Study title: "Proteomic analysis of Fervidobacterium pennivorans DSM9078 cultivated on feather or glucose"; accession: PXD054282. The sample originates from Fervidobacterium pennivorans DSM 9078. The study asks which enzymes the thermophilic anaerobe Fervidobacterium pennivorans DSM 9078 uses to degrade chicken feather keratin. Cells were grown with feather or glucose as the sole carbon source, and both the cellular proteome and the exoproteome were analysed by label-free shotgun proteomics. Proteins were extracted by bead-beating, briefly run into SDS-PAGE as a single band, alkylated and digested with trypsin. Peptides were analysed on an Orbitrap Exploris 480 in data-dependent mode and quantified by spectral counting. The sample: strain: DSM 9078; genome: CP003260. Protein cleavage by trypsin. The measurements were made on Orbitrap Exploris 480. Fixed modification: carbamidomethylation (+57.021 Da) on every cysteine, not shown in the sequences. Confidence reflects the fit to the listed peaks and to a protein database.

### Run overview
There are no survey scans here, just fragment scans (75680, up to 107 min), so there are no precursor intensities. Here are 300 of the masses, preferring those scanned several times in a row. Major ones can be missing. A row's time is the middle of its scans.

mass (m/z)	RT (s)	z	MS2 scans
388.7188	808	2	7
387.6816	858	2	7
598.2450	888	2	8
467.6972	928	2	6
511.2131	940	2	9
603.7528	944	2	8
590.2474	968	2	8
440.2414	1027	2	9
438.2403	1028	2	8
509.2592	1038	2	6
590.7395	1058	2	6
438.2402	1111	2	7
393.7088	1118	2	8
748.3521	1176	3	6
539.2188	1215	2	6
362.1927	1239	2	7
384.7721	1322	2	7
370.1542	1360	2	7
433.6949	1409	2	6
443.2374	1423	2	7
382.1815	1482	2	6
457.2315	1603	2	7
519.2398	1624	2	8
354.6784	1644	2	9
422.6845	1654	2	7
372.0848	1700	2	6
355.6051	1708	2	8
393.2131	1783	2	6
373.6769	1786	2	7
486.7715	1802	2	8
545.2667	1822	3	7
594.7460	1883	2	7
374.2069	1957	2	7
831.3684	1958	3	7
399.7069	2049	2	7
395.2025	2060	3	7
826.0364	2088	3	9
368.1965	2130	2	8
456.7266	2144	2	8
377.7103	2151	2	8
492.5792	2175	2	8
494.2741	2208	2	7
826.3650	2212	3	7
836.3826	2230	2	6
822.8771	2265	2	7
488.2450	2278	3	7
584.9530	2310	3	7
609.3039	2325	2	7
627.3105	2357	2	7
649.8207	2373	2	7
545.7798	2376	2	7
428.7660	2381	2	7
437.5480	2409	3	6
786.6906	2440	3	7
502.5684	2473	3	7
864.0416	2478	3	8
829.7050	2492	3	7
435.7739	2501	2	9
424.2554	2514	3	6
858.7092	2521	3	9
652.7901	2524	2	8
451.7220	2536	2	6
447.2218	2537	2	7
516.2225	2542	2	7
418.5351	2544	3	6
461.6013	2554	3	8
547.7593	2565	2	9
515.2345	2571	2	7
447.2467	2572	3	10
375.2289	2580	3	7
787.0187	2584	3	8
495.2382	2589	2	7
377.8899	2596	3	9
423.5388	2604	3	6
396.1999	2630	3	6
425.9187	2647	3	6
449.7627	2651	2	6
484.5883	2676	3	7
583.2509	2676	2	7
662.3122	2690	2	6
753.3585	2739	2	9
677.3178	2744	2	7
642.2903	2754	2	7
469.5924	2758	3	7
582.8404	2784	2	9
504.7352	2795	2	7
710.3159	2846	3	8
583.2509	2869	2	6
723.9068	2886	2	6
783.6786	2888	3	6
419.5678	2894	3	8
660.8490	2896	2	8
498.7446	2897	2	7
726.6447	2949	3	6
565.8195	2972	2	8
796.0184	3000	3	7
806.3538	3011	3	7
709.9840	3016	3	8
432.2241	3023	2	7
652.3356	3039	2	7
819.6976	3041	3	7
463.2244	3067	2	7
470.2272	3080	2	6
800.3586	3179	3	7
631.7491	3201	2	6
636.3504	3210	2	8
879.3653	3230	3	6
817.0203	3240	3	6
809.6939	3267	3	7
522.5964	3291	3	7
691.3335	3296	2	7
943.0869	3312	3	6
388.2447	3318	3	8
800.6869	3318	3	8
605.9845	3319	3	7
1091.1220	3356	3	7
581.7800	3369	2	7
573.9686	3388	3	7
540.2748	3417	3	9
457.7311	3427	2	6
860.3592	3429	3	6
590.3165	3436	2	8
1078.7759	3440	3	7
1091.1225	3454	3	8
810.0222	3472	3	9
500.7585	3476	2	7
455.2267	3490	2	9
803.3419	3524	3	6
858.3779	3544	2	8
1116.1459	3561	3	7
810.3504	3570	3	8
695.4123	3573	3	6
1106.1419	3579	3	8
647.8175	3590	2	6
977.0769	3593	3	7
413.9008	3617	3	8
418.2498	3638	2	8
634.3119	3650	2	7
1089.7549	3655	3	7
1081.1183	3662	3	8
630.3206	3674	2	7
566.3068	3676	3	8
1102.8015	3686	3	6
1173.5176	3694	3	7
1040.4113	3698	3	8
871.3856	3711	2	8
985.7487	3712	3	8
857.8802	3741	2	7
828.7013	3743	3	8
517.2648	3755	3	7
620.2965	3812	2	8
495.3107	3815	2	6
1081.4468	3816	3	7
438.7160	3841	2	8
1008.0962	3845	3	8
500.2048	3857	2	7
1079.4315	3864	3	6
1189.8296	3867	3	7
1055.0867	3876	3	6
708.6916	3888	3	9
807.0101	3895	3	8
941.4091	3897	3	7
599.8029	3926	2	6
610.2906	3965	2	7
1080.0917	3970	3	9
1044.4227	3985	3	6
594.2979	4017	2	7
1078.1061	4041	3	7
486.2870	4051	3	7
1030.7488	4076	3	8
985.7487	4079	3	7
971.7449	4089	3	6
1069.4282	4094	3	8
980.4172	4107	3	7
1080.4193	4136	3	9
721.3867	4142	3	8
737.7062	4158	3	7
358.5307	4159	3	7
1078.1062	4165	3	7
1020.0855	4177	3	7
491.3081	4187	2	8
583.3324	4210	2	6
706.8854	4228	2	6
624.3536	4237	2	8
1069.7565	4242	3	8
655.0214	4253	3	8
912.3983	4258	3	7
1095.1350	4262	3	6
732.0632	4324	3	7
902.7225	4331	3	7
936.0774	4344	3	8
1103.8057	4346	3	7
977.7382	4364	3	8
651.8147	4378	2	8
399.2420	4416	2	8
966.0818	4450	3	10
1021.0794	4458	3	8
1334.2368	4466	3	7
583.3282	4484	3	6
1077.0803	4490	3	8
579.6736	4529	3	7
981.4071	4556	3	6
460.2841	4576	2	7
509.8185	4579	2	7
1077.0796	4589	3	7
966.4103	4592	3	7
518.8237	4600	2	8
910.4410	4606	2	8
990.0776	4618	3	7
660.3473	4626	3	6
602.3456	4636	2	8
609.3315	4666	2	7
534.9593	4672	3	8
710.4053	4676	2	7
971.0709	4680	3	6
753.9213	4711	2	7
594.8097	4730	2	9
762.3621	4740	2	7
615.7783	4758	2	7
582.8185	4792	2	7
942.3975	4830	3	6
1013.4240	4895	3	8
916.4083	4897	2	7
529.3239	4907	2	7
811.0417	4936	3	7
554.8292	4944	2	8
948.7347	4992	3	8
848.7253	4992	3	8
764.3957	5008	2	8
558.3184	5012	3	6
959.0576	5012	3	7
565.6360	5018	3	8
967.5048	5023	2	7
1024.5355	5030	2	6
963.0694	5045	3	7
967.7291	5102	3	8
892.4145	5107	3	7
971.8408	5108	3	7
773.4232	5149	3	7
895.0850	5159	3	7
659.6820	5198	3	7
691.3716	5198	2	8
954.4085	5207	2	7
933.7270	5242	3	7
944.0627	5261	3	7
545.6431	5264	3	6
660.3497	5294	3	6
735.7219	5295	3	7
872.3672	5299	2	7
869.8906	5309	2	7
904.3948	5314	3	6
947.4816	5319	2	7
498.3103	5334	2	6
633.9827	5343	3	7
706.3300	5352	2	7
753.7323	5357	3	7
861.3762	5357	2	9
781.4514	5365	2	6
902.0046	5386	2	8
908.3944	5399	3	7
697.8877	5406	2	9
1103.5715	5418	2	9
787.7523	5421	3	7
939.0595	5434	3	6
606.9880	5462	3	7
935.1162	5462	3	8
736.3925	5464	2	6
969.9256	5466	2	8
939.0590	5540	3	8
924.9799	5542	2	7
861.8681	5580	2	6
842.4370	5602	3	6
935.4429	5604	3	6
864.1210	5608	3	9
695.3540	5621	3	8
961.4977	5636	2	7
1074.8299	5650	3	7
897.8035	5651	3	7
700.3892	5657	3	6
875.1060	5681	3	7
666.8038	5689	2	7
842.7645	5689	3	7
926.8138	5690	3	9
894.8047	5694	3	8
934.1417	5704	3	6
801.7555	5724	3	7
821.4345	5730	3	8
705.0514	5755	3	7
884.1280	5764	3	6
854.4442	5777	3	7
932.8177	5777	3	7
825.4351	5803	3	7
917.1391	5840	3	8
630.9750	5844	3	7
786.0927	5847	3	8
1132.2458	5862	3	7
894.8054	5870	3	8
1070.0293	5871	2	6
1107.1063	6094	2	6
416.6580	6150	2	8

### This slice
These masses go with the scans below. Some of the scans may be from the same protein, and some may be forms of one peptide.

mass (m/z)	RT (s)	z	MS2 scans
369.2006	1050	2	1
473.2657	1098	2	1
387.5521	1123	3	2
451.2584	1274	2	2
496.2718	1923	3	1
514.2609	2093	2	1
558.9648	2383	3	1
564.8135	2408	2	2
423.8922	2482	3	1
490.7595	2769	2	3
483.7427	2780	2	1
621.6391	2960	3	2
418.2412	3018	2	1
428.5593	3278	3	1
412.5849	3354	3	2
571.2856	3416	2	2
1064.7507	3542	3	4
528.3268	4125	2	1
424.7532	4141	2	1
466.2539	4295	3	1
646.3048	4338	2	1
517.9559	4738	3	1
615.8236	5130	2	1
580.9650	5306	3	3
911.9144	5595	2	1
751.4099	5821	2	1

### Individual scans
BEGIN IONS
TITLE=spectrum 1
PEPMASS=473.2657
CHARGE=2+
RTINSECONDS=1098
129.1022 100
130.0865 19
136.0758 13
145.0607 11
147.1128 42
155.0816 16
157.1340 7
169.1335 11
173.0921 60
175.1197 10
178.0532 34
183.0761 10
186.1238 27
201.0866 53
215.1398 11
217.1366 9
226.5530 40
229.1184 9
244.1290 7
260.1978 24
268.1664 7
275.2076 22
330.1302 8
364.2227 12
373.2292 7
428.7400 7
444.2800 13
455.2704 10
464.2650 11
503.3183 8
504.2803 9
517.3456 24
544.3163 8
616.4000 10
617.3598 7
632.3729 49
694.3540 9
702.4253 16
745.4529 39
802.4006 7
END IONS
Peaks accounted for:
  147.1128 y1 +K
  275.2076 y2 +K
  503.3183 y4 +LD
  616.4000 y5 +L
  745.4529 y6 +E
  373.2292 y6 2+
  201.0866 b2 +AE
  330.1302 b3 +E
  129.1022 y1-H2O
  130.0865 y1-NH3
  364.2227 y6-H2O 2+
  428.7400 y7-H2O 2+
  183.0761 b2-H2O
  173.0921 a2
  464.2650 p-H2O 2+
Suggested sequence: AEELLDKK
Estimated probability: 80%
Alternative assignments: none close

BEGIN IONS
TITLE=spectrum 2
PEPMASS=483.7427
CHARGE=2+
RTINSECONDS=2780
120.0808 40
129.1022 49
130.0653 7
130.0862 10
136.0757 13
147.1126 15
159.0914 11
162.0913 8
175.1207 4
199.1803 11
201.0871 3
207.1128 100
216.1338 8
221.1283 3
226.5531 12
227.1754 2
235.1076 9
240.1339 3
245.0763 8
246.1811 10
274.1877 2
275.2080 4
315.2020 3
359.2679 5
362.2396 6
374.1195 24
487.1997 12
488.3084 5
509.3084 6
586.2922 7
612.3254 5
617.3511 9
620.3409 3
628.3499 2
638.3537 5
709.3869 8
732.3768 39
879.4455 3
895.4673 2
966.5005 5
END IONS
Peaks accounted for:
  147.1126 y1 +K
  246.1811 y2 +V
  359.2679 y3 +L
  488.3084 y4 +E
  617.3511 y5 +E
  732.3768 y6 +D
  879.4455 y7 +F
  235.1076 b2 +SF
  129.1022 y1-H2O
  130.0862 y1-NH3
  207.1128 a2
  245.0763 int DE
  374.1195 int DEE
  487.1997 int DEEL
  120.0808 immonium F
Suggested sequence: SFDEELVK
Estimated probability: 99%
Alternative assignments: none close
Probably co-isolated: IIKEAWAEFSKK (3+), giving b2 227.1754, y2 275.2080, y3 362.2396, y4 509.3084, y5 638.3537, y6 709.3869, y7 895.4673, y8 966.5005

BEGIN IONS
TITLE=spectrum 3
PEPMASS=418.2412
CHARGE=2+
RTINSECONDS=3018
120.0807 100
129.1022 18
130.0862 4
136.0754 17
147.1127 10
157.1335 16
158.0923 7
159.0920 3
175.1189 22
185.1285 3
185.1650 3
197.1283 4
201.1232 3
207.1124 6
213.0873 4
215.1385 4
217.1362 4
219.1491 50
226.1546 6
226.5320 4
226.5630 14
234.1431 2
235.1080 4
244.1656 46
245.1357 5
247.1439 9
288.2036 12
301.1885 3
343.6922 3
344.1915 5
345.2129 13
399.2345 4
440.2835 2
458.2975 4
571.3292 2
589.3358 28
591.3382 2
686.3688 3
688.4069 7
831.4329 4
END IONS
Peaks accounted for:
  147.1127 y1 +K
  244.1656 y2 +P
  345.2129 y3 +T
  458.2975 y4 +I
  589.3358 y5 +M
  688.4069 y6 +V
  247.1439 b2 +FV
  129.1022 y1-H2O
  130.0862 y1-NH3
  226.1546 y2-H2O
  440.2835 y4-H2O
  571.3292 y5-H2O
  219.1491 a2
  197.1283 int IT-H2O
  215.1385 int IT
  120.0807 immonium F
Suggested sequence: FVMITPK
Estimated probability: 99%
Alternative assignments: none close

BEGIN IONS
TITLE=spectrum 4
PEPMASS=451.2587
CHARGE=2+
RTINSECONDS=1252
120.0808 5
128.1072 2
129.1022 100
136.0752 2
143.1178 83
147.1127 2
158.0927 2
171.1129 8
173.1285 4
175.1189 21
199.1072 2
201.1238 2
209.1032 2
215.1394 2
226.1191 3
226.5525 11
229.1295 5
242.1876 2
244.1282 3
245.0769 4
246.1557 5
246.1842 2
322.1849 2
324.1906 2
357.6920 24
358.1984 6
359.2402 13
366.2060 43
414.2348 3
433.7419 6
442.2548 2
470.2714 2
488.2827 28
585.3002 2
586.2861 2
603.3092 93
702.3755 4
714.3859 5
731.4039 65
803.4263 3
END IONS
Peaks accounted for:
  175.1189 y1 +R
  246.1557 y2 +A
  359.2402 y3 +I
  488.2827 y4 +E
  603.3092 y5 +D
  731.4039 y6 +K
  366.2060 y6 2+
  171.1129 b2 +GI
  414.2348 b4 +KD
  158.0927 y1-NH3
  229.1295 y2-NH3
  470.2714 y4-H2O
  585.3002 y5-H2O
  586.2861 y5-NH3
  357.6920 y6-NH3 2+
  199.1072 b4-NH3 2+
  143.1178 a2
  442.2548 p-H2O 2+
  242.1876 int IK
  244.1282 int KD
  245.0769 int DE
Suggested sequence: GIKDEIAR
Estimated probability: 99%
Alternative assignments: none close

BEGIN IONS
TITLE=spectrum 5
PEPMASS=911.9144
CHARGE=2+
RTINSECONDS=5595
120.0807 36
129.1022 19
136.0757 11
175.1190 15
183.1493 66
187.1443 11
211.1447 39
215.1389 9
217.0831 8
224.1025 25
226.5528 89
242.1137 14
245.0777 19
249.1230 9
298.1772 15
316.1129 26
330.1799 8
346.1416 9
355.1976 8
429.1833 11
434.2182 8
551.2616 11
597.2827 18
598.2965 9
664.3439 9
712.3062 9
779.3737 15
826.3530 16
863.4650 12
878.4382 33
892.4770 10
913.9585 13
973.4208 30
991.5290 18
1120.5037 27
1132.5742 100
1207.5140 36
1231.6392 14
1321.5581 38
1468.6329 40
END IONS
Peaks accounted for:
  175.1190 y1 +R
  434.2182 y3 +QM
  597.2827 y4 +Y
  712.3062 y5 +D
  826.3530 y6 +N
  973.4208 y7 +F
  1207.5140 y9 +SF
  1321.5581 y10 +N
  1468.6329 y11 +F
  242.1137 b3 +GSP
  355.1976 b4 +I
  224.1025 b3-H2O
  598.2965 b6-H2O
  298.1772 int SPI
  120.0807 immonium F
  136.0757 immonium Y
Suggested sequence: GSPIFNSFFNDYQMR
Estimated probability: 99%
Alternative assignments: none close

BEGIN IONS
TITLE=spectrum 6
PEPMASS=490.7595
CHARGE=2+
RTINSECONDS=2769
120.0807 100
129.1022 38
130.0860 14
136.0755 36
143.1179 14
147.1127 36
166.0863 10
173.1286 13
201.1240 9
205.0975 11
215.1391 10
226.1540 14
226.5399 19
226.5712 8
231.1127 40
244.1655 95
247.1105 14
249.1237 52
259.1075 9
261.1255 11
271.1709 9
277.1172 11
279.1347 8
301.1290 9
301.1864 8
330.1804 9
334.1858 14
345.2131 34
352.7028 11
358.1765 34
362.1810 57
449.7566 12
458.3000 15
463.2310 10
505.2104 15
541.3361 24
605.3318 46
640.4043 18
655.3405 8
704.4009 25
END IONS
Against scan 3, the neutral mass is about 145.04 Da heavier. Shared peaks include scan 3's y1, y2, y3 and y4.
Peaks accounted for:
  147.1127 y1 +K
  244.1655 y2 +P
  345.2131 y3 +T
  458.3000 y4 +I
  605.3318 y5 +M[+15.9949]
  704.4009 y6 +V
  352.7028 y6 2+
  277.1172 b2 +EF
  129.1022 y1-H2O
  130.0860 y1-NH3
  226.1540 y2-H2O
  541.3361 y5-CH4SO
  640.4043 y6-CH4SO
  259.1075 b2-H2O
  358.1765 b3-H2O
  505.2104 b4-H2O
  249.1237 a2
  215.1391 int IT
  247.1105 int VM[+15.9949]
  261.1255 int M[+15.9949]I
  120.0807 immonium F
Suggested sequence: EFVM[+15.9949]ITPK
Estimated probability: 99%
Alternative assignments: none close

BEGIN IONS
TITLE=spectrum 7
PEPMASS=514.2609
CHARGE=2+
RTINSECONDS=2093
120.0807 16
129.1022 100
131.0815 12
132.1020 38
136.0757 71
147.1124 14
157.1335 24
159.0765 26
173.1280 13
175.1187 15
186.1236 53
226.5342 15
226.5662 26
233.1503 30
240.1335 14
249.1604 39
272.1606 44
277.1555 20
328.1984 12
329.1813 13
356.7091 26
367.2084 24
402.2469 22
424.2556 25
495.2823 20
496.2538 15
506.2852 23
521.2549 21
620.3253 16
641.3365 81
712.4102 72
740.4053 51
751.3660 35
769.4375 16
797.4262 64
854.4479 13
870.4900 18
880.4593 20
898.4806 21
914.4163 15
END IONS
Peaks accounted for:
  147.1124 y1 +K
  521.2549 y5
  620.3253 y6 +V
  751.3660 y7 +M
  914.4163 y8 +Y
  277.1555 b2 +IY
  129.1022 y1-H2O
  249.1604 a2
  136.0757 immonium Y
Suggested sequence: IYMVGSTEK
Estimated probability: 99%
Alternative assignments: none close

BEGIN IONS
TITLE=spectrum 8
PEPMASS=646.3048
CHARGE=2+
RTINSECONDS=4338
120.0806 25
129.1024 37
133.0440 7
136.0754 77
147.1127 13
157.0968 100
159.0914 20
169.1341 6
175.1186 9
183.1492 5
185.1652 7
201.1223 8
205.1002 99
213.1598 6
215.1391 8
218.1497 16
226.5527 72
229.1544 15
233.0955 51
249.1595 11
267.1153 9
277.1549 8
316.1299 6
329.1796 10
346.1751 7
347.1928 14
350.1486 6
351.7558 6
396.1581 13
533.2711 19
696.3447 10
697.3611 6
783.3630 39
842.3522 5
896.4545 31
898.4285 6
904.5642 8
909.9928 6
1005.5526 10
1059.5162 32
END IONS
Peaks accounted for:
  147.1127 y1 +K
  218.1497 y2 +A
  347.1928 y3 +E
  533.2711 y4 +W
  783.3630 y6 +SY
  896.4545 y7 +L
  1059.5162 y8 +Y
  233.0955 b2 +TM
  396.1581 b3 +Y
  129.1024 y1-H2O
  201.1223 y2-NH3
  329.1796 y3-H2O
  205.1002 a2
  249.1595 int YL-CO
  277.1549 int YL
  316.1299 int WE
  350.1486 int YW
  136.0754 immonium Y
  159.0914 immonium W
Suggested sequence: TMYLSYWEAK
Estimated probability: 99%
Alternative assignments: none close

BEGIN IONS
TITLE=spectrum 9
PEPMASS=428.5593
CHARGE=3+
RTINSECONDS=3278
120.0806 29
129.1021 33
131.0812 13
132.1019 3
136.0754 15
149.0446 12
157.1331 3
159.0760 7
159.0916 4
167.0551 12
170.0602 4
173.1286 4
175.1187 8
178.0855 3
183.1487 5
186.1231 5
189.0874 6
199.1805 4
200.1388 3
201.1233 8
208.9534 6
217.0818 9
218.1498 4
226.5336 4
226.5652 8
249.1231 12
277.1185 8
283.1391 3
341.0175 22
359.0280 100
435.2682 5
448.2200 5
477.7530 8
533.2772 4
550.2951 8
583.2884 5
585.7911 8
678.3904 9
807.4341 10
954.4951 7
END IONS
Peaks accounted for:
  175.1187 y1 +R
  435.2682 y3 +FI
  550.2951 y4 +D
  678.3904 y5 +K
  807.4341 y6 +E
  954.4951 y7 +F
  477.7530 y7 2+
  585.7911 y9 2+ +SE
  201.1233 b2 +LS
  533.2772 y4-NH3
  173.1286 a2
  120.0806 immonium F
Suggested sequence: LSEFEKDFIR
Estimated probability: 99%
Alternative assignments: none close

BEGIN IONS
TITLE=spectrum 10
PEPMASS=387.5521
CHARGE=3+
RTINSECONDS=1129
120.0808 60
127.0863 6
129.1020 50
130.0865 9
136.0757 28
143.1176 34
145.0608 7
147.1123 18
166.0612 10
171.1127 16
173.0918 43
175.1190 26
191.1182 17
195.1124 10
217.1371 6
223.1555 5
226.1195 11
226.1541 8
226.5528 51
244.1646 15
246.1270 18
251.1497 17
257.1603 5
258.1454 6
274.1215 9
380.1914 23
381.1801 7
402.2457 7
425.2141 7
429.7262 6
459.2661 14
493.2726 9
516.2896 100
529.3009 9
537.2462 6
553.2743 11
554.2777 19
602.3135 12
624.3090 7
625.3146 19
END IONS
Peaks accounted for: -
Suggested sequence: unassigned

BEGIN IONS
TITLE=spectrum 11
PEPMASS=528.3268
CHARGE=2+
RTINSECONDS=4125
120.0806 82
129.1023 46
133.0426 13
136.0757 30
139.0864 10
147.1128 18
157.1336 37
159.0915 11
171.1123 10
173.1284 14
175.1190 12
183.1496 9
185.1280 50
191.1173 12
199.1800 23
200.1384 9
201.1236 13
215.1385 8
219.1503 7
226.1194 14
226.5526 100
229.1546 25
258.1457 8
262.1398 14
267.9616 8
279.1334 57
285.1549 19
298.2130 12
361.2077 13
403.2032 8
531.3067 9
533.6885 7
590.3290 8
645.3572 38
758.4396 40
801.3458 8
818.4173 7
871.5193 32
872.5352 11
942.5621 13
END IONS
Peaks accounted for:
  147.1128 y1 +K
  262.1398 y2 +D
  361.2077 y3 +V
  645.3572 y6 +NGL
  758.4396 y7 +I
  871.5193 y8 +I
  942.5621 y9 +A
  185.1280 b2 +LA
  298.2130 b3 +I
  129.1023 y1-H2O
  157.1336 a2
  285.1549 int ING
Suggested sequence: LAIINGLVDK
Estimated probability: 99%
Alternative assignments: none close

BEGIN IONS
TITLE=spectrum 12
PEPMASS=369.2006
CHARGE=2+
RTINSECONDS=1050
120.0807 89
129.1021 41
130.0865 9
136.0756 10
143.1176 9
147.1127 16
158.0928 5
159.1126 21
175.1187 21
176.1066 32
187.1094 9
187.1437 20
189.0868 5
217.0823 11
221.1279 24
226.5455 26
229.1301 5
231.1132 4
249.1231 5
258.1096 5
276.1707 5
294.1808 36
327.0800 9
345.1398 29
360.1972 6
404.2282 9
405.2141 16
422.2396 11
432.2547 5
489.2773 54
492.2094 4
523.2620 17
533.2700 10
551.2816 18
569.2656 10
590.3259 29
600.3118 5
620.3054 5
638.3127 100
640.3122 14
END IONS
Peaks accounted for:
  175.1187 y1 +R
  432.2547 y4 +SVA
  489.2773 y5 +G
  590.3259 y6 +T
  249.1231 b2 +FT
  158.0928 y1-NH3
  229.1301 y2-NH3
  231.1132 b2-H2O
  221.1279 a2
  360.1972 p-H2O 2+
  120.0807 immonium F
Suggested sequence: FTGSVAR
Estimated probability: 95%
Alternative assignments: none close

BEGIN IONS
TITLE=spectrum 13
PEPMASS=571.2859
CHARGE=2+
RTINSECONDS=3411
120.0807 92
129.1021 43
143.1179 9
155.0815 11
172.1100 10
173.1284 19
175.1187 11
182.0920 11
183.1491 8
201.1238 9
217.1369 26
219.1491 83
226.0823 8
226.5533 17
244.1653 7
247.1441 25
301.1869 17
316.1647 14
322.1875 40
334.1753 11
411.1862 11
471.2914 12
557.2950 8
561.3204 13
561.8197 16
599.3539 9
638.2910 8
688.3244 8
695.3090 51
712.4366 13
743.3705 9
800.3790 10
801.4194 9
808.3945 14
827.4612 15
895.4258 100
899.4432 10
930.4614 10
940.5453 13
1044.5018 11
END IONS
Peaks accounted for:
  175.1187 y1 +R
  322.1875 y2 +F
  638.2910 y5 +SND
  695.3090 y6 +G
  808.3945 y7 +I
  895.4258 y8 +S
  247.1441 b2 +FV
  334.1753 b3 +S
  316.1647 b3-H2O
  688.3244 b7-NH3
  219.1491 a2
  173.1284 int SI-CO
  201.1238 int SI
  120.0807 immonium F
Suggested sequence: FVSIGSNDFR
Estimated probability: 99%
Alternative assignments: none close
Probably co-isolated: QALDIQGLGPK (2+), giving y2 244.1653, y3 301.1869, y5 471.2914, y6 599.3539, y7 712.4366, y8 827.4612, y9 940.5453

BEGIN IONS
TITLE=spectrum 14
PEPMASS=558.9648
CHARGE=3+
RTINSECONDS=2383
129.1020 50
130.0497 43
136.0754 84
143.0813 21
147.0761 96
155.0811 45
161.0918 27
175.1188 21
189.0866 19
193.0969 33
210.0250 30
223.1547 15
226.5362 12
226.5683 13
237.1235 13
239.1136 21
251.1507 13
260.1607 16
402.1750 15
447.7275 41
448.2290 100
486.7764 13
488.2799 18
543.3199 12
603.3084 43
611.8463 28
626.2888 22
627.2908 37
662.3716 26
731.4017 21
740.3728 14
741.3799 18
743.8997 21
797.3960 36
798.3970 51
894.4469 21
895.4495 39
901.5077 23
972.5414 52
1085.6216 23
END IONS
Compared with scan 4, the neutral mass is about 773.37 Da heavier. Shared peaks include scan 4's y1, y4, y5 and y6.
Peaks accounted for:
  175.1188 y1 +R
  488.2799 y4 +EIA
  603.3084 y5 +D
  731.4017 y6 +K
  901.5077 y8 +GI
  972.5414 y9 +A
  486.7764 y9 2+
  1085.6216 y10 +I
  543.3199 y10 2+
  611.8463 y11 2+ +H
  662.3716 y12 2+ +T
  743.8997 y13 2+ +Y
  189.0866 b2 +ST
  161.0918 a2
  402.1750 int YTH
  136.0754 immonium Y
Suggested sequence: STYTHIAGIKDEIAR
Estimated probability: 99%
Alternative assignments: none close

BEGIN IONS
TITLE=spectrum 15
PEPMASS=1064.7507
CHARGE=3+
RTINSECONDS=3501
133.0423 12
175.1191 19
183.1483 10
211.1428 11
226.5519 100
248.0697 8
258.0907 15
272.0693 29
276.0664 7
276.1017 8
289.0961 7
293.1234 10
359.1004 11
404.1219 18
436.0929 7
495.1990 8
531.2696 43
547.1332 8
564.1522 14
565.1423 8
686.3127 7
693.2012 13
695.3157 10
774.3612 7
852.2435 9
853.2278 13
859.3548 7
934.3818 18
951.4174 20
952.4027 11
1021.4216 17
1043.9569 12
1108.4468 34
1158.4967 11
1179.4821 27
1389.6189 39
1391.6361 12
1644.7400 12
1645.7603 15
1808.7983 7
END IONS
Peaks accounted for: -
Suggested sequence: unknown

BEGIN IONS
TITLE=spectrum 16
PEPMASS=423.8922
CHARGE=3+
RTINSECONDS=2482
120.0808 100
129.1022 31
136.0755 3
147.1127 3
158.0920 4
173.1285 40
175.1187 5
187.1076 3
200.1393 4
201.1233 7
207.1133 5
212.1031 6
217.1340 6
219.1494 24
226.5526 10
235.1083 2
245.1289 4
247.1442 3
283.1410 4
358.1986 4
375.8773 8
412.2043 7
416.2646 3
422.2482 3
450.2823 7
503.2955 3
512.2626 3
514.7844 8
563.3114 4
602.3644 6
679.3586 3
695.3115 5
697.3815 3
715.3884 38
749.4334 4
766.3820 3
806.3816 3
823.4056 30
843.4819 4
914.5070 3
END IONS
Relative to scan 13, this peptide measures about 128.10 Da heavier. Recurring here: scan 13's b2. Moved by the same mass: scan 13's y2 to 450.2823 (y3 here), y5 to 766.3820 (y6 here), y6 to 823.4056 (y7 here).
Peaks accounted for:
  147.1127 y1 +K
  450.2823 y3 +FR
  679.3586 y5 +ND
  766.3820 y6 +S
  823.4056 y7 +G
  412.2043 y7 2+
  512.2626 y9 2+ +SI
  247.1442 b2 +FV
  129.1022 y1-H2O
  217.1340 y3-NH3 2+
  806.3816 y7-NH3
  219.1494 a2
  173.1285 int SI-CO
  187.1076 int VS
  201.1233 int SI
  120.0808 immonium F
Suggested sequence: FVSIGSNDFRK
Estimated probability: 99%
Alternative assignments: none close

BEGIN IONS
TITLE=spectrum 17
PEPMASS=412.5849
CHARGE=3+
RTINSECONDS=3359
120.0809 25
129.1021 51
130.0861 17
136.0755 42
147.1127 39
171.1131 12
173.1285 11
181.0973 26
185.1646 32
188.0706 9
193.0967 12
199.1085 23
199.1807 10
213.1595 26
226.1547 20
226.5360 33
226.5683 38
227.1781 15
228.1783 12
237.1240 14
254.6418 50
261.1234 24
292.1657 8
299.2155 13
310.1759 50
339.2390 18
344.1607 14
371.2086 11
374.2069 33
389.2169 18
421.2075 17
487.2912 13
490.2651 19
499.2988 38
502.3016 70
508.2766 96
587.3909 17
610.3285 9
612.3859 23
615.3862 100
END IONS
Peaks accounted for:
  147.1127 y1 +K
  310.1759 y2 +Y
  508.2766 y4 +PT
  254.6418 y4 2+
  226.1547 b2 +KP
  389.2169 b3 +Y
  502.3016 b4 +I
  615.3862 b5 +L
  129.1021 y1-H2O
  130.0861 y1-NH3
  292.1657 y2-H2O
  490.2651 y4-H2O
  371.2086 b3-H2O
  587.3909 a5
  171.1131 int PT-CO
  181.0973 int PT-H2O
  199.1085 int PT
  261.1234 int PY
  374.2069 int PYI
  487.2912 int PYIL
  136.0755 immonium Y
Suggested sequence: KPYILLPTYK
Estimated probability: 99%
Alternative assignments: none close

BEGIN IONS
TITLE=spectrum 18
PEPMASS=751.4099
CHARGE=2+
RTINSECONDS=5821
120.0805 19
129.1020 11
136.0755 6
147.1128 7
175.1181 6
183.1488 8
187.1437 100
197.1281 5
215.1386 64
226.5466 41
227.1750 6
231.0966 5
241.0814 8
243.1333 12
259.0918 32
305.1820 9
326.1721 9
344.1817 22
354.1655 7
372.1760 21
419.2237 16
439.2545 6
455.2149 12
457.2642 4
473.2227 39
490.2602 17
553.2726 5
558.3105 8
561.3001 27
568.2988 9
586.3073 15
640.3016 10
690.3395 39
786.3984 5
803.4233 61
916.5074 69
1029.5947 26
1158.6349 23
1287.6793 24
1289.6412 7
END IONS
Peaks accounted for:
  147.1128 y1 +K
  305.1820 y3 +SA
  419.2237 y4 +N
  490.2602 y5 +A
  561.3001 y6 +A
  690.3395 y7 +E
  803.4233 y8 +L
  916.5074 y9 +I
  1029.5947 y10 +I
  1158.6349 y11 +E
  1287.6793 y12 +E
  215.1386 b2 +TL
  344.1817 b3 +E
  473.2227 b4 +E
  586.3073 b5 +I
  129.1020 y1-H2O
  786.3984 y8-NH3
  197.1281 b2-H2O
  326.1721 b3-H2O
  455.2149 b4-H2O
  568.2988 b5-H2O
  187.1437 a2
  558.3105 a5
  227.1750 int II
  231.0966 int EE-CO
  241.0814 int EE-H2O
  243.1333 int LE
  259.0918 int EE
  354.1655 int LEE-H2O
  372.1760 int LEE
Suggested sequence: TLEEIILEAANSAK
Estimated probability: 99%
Alternative assignments: none close

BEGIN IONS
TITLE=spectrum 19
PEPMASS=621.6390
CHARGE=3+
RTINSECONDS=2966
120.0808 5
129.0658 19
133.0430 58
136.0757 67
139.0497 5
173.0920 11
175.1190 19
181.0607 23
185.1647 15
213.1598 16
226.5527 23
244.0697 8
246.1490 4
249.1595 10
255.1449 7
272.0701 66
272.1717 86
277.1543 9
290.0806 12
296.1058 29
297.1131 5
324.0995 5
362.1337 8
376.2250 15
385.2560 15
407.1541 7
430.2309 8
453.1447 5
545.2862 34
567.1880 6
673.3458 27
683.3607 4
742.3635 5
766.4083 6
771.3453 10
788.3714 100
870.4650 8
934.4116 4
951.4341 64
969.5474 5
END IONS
Peaks accounted for:
  175.1190 y1 +R
  683.3607 y6
  213.1598 b2 +LV
  185.1647 a2
  120.0808 immonium F
Suggested sequence: LVEFVESNFDGAHKDR
Estimated probability: 60%
Alternative assignments: none close

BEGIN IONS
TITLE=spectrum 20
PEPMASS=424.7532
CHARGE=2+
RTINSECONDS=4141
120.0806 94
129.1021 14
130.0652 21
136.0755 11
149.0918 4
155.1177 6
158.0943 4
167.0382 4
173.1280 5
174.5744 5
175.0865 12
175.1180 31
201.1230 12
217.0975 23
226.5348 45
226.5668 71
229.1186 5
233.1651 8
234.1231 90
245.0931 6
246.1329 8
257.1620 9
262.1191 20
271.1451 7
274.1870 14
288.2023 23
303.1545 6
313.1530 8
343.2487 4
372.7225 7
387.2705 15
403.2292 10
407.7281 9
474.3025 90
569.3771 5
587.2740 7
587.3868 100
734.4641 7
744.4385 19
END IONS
Peaks accounted for:
  175.1180 y1 +R
  274.1870 y2 +V
  387.2705 y3 +L
  587.3868 y5 +TV
  734.4641 y6 +F
  262.1191 b2 +NF
  158.0943 y1-NH3
  257.1620 y2-NH3
  569.3771 y5-H2O
  245.0931 b2-NH3
  234.1231 a2
  173.1280 int TV-CO
  201.1230 int TV
  120.0806 immonium F
Suggested sequence: NFTVLVR
Estimated probability: 98%
Alternative assignments: none close

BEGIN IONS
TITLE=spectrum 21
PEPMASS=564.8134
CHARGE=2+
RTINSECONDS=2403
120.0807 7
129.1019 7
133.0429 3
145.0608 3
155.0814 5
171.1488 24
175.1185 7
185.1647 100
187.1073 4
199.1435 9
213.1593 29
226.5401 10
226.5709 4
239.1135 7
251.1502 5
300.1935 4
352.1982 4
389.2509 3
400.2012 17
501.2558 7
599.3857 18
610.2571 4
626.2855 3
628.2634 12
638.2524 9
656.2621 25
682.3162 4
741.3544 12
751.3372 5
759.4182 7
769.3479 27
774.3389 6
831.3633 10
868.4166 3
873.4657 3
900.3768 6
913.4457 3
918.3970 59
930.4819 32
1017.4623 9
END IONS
Peaks accounted for:
  175.1185 y1 +R
  389.2509 y3 +LT
  599.3857 y5 +PI
  300.1935 y5 2+
  759.4182 y6 +C
  873.4657 y7 +N
  930.4819 y8 +G
  199.1435 b2 +VV
  913.4457 y8-NH3
  352.1982 b4-H2O
  171.1488 a2
  133.0429 immonium C(cam)
Suggested sequence: VVGNCPILTR
Estimated probability: 99%
Alternative assignments: none close

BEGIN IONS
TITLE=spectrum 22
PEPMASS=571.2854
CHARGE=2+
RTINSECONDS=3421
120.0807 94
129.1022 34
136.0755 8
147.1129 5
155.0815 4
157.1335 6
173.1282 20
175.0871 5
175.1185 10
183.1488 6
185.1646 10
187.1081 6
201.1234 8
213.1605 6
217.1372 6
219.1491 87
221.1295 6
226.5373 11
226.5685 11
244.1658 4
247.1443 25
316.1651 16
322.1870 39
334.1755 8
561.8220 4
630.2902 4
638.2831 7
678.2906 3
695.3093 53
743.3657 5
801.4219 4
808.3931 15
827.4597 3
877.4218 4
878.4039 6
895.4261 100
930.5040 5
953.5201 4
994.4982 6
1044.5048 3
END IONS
The same precursor as scan 13 and at about the same time. Recurring here: that scan's b2, b3, y1, y2, y5, y6, y7 and y8.
Peaks accounted for:
  175.1185 y1 +R
  322.1870 y2 +F
  638.2831 y5 +SND
  695.3093 y6 +G
  808.3931 y7 +I
  895.4261 y8 +S
  994.4982 y9 +V
  247.1443 b2 +FV
  334.1755 b3 +S
  877.4218 y8-H2O
  878.4039 y8-NH3
  316.1651 b3-H2O
  219.1491 a2
  173.1282 int SI-CO
  187.1081 int VS
  201.1234 int SI
  120.0807 immonium F
Suggested sequence: FVSIGSNDFR
Estimated probability: 99%
Alternative assignments: none close

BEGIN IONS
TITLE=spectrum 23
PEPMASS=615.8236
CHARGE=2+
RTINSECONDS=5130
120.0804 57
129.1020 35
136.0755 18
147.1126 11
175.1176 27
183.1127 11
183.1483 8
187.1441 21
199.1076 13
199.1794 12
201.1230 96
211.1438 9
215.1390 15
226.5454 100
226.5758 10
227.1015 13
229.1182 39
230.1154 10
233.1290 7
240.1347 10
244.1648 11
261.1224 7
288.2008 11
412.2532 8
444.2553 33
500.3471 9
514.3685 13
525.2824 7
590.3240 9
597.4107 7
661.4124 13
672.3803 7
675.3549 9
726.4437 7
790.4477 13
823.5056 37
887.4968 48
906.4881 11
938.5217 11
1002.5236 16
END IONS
Peaks accounted for:
  175.1176 y1 +R
  288.2008 y2 +L
  514.3685 y4 +LI
  661.4124 y5 +M[+15.9949]
  790.4477 y6 +E
  887.4968 y7 +P
  444.2553 y7 2+
  1002.5236 y8 +D
  229.1182 b2 +DL
  726.4437 y6-CH4SO
  412.2532 y7-CH4SO 2+
  938.5217 y8-CH4SO
  201.1230 a2
Suggested sequence: DLDPEM[+15.9949]LILR
Estimated probability: 99%
Alternative assignments: none close

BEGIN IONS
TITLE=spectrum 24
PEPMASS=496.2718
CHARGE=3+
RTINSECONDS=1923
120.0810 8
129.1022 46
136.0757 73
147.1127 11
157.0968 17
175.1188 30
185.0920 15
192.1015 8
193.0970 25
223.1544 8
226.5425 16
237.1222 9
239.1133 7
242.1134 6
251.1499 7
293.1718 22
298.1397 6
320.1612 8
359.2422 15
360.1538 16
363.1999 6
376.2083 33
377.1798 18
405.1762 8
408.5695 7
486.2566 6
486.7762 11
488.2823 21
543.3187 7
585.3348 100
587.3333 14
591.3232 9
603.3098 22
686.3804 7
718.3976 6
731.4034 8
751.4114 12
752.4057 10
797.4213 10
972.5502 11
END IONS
Against scan 14, this peptide measures about 188.08 Da lighter. The peaks in common include that scan's y1, y4, y5, y6, y9, y9 2+ and y10 2+.
Peaks accounted for:
  175.1188 y1 +R
  359.2422 y3 +IA
  488.2823 y4 +E
  603.3098 y5 +D
  731.4034 y6 +K
  972.5502 y9 +AGI
  486.7762 y9 2+
  543.3187 y10 2+ +I
  237.1222 a2
  486.2566 int IKDE
  136.0757 immonium Y
Suggested sequence: YTHIAGIKDEIAR
Estimated probability: 99%
Alternative assignments: none close

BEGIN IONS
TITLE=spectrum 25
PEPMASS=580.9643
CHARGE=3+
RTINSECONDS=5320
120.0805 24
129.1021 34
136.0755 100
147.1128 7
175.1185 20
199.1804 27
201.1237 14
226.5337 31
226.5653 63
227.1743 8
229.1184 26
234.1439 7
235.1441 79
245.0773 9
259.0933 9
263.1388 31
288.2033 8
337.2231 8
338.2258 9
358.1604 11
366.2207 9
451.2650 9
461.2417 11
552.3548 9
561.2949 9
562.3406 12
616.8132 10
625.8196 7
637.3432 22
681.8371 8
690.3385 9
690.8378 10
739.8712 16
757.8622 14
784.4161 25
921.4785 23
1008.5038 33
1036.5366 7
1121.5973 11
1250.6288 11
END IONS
Peaks accounted for:
  175.1185 y1 +R
  288.2033 y2 +L
  451.2650 y3 +Y
  637.3432 y4 +W
  784.4161 y5 +F
  921.4785 y6 +H
  461.2417 y6 2+
  1008.5038 y7 +S
  1121.5973 y8 +L
  561.2949 y8 2+
  1250.6288 y9 +E
  625.8196 y9 2+
  690.3385 y10 2+ +E
  739.8712 y11 2+ +V
  263.1388 b2 +VY
  616.8132 y9-H2O 2+
  681.8371 y10-NH3 2+
  235.1441 a2
  201.1237 int LS
  229.1184 int VE
  259.0933 int EE
  358.1604 int VEE
  120.0805 immonium F
  136.0755 immonium Y
  690.8378 y10 2+ M+1
Suggested sequence: VYVEELSHFWYLR
Estimated probability: 99%
Alternative assignments: none close

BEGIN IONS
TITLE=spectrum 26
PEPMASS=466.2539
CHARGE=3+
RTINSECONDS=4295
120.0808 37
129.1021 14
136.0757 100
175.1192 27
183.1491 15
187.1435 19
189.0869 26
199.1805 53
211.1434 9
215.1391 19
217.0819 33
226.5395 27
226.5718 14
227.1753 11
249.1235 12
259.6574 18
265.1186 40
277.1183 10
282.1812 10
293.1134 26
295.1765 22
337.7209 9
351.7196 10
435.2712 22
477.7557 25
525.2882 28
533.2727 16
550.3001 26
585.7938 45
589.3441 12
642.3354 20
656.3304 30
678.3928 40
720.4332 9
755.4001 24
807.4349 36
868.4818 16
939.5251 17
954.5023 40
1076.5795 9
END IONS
Relative to scan 9, the neutral mass is about 113.08 Da heavier. The peaks in common include scan 9's y1, y3, y4, y5, y6, y7, y7 2+ and y9 2+.
Peaks accounted for:
  175.1192 y1 +R
  435.2712 y3 +FI
  550.3001 y4 +D
  678.3928 y5 +K
  807.4349 y6 +E
  954.5023 y7 +F
  477.7557 y7 2+
  585.7938 y9 2+ +SE
  642.3354 y10 2+ +L
  227.1753 b2 +LL
  533.2727 y4-NH3
  199.1805 a2
  189.0869 int SE-CO
  217.0819 int SE
  249.1235 int EF-CO
  277.1183 int EF
  120.0808 immonium F
Suggested sequence: LLSEFEKDFIR
Estimated probability: 99%
Alternative assignments: none close

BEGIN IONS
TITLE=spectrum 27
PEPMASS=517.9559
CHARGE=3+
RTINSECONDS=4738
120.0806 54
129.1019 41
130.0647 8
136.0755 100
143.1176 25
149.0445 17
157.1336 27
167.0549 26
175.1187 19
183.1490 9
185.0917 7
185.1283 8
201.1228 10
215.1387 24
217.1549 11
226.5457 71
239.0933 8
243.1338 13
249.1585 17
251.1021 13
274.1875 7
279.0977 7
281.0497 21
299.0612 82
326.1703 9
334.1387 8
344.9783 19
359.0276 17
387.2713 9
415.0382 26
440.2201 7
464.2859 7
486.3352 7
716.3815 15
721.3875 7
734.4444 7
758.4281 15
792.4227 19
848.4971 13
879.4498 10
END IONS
Relative to scan 20, this peptide measures about 703.35 Da heavier. The peaks in common include that scan's y1, y2 and y3.
Peaks accounted for:
  175.1187 y1 +R
  274.1875 y2 +V
  387.2713 y3 +L
  486.3352 y4 +V
  848.4971 y7 +NFT
  185.1283 b2 +AL
  157.1336 a2
  120.0806 immonium F
Suggested sequence: ALEDFKNFTVLVR
Estimated probability: 99%
Alternative assignments: none close

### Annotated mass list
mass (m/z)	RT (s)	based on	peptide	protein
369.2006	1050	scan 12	FTGSVAR	Uncharacterized protein (H9UD02)
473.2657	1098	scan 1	AEELLDKK (uncertain)	Uncharacterized protein (H9UD02), if the peptide is right
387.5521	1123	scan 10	no label	-
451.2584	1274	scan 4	GIKDEIAR	Uncharacterized protein (H9U9H3)
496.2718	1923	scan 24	YTHIAGIKDEIAR	Uncharacterized protein (H9U9H3)
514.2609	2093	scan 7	IYMVGSTEK	Uncharacterized protein (H9U9H3)
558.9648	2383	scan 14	STYTHIAGIKDEIAR	Uncharacterized protein (H9U9H3)
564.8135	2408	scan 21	VVGNCPILTR	Uncharacterized protein (H9UD02)
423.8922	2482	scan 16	FVSIGSNDFRK	Uncharacterized protein (H9U9H3)
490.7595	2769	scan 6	EFVM[+15.9949]ITPK	Uncharacterized protein (H9U9H3)
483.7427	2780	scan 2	SFDEELVK	Uncharacterized protein (H9U9H3)
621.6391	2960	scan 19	LVEFVESNFDGAHKDR (uncertain)	Uncharacterized protein (H9U9H3), if the peptide is right
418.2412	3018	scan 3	FVMITPK	Uncharacterized protein (H9U9H3)
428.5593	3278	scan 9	LSEFEKDFIR	Uncharacterized protein (H9U9H3)
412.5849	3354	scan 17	KPYILLPTYK	Uncharacterized protein (H9U9H3)
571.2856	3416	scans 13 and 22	FVSIGSNDFR	Uncharacterized protein (H9U9H3)
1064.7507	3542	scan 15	no label	-
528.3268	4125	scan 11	LAIINGLVDK	Uncharacterized protein (H9UD02)
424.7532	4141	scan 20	NFTVLVR	Uncharacterized protein (H9UD02)
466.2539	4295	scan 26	LLSEFEKDFIR	Uncharacterized protein (H9U9H3)
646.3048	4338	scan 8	TMYLSYWEAK	Uncharacterized protein (H9U9H3)
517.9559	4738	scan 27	ALEDFKNFTVLVR	Uncharacterized protein (H9UD02)
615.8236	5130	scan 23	DLDPEM[+15.9949]LILR	Uncharacterized protein (H9U9H3)
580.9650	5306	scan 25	VYVEELSHFWYLR	Uncharacterized protein (H9UD02)
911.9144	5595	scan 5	GSPIFNSFFNDYQMR	Uncharacterized protein (H9U9H3)
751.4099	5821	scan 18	TLEEIILEAANSAK	Uncharacterized protein (H9U9H3)

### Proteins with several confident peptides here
- Scans 2, 3, 4, 5, 6, 7, 8, 9, 13, 14, 16, 17, 18, 22, 23, 24 and 26: 16 peptides of Uncharacterized protein (Ferpe_0003, H9U9H3). These scans cover residues 73-81, 111-120, 125-147, 214-237, 245-267, 476-497 and 525-534 of its 625 residues. Scan 19 may belong here too.
- Scans 11, 12, 20, 21, 25 and 27: 6 peptides of Uncharacterized protein (Ferpe_1318, H9UD02). These scans cover residues 69-81, 84-106 and 443-459 of its 519 residues. Scan 1 may belong here too.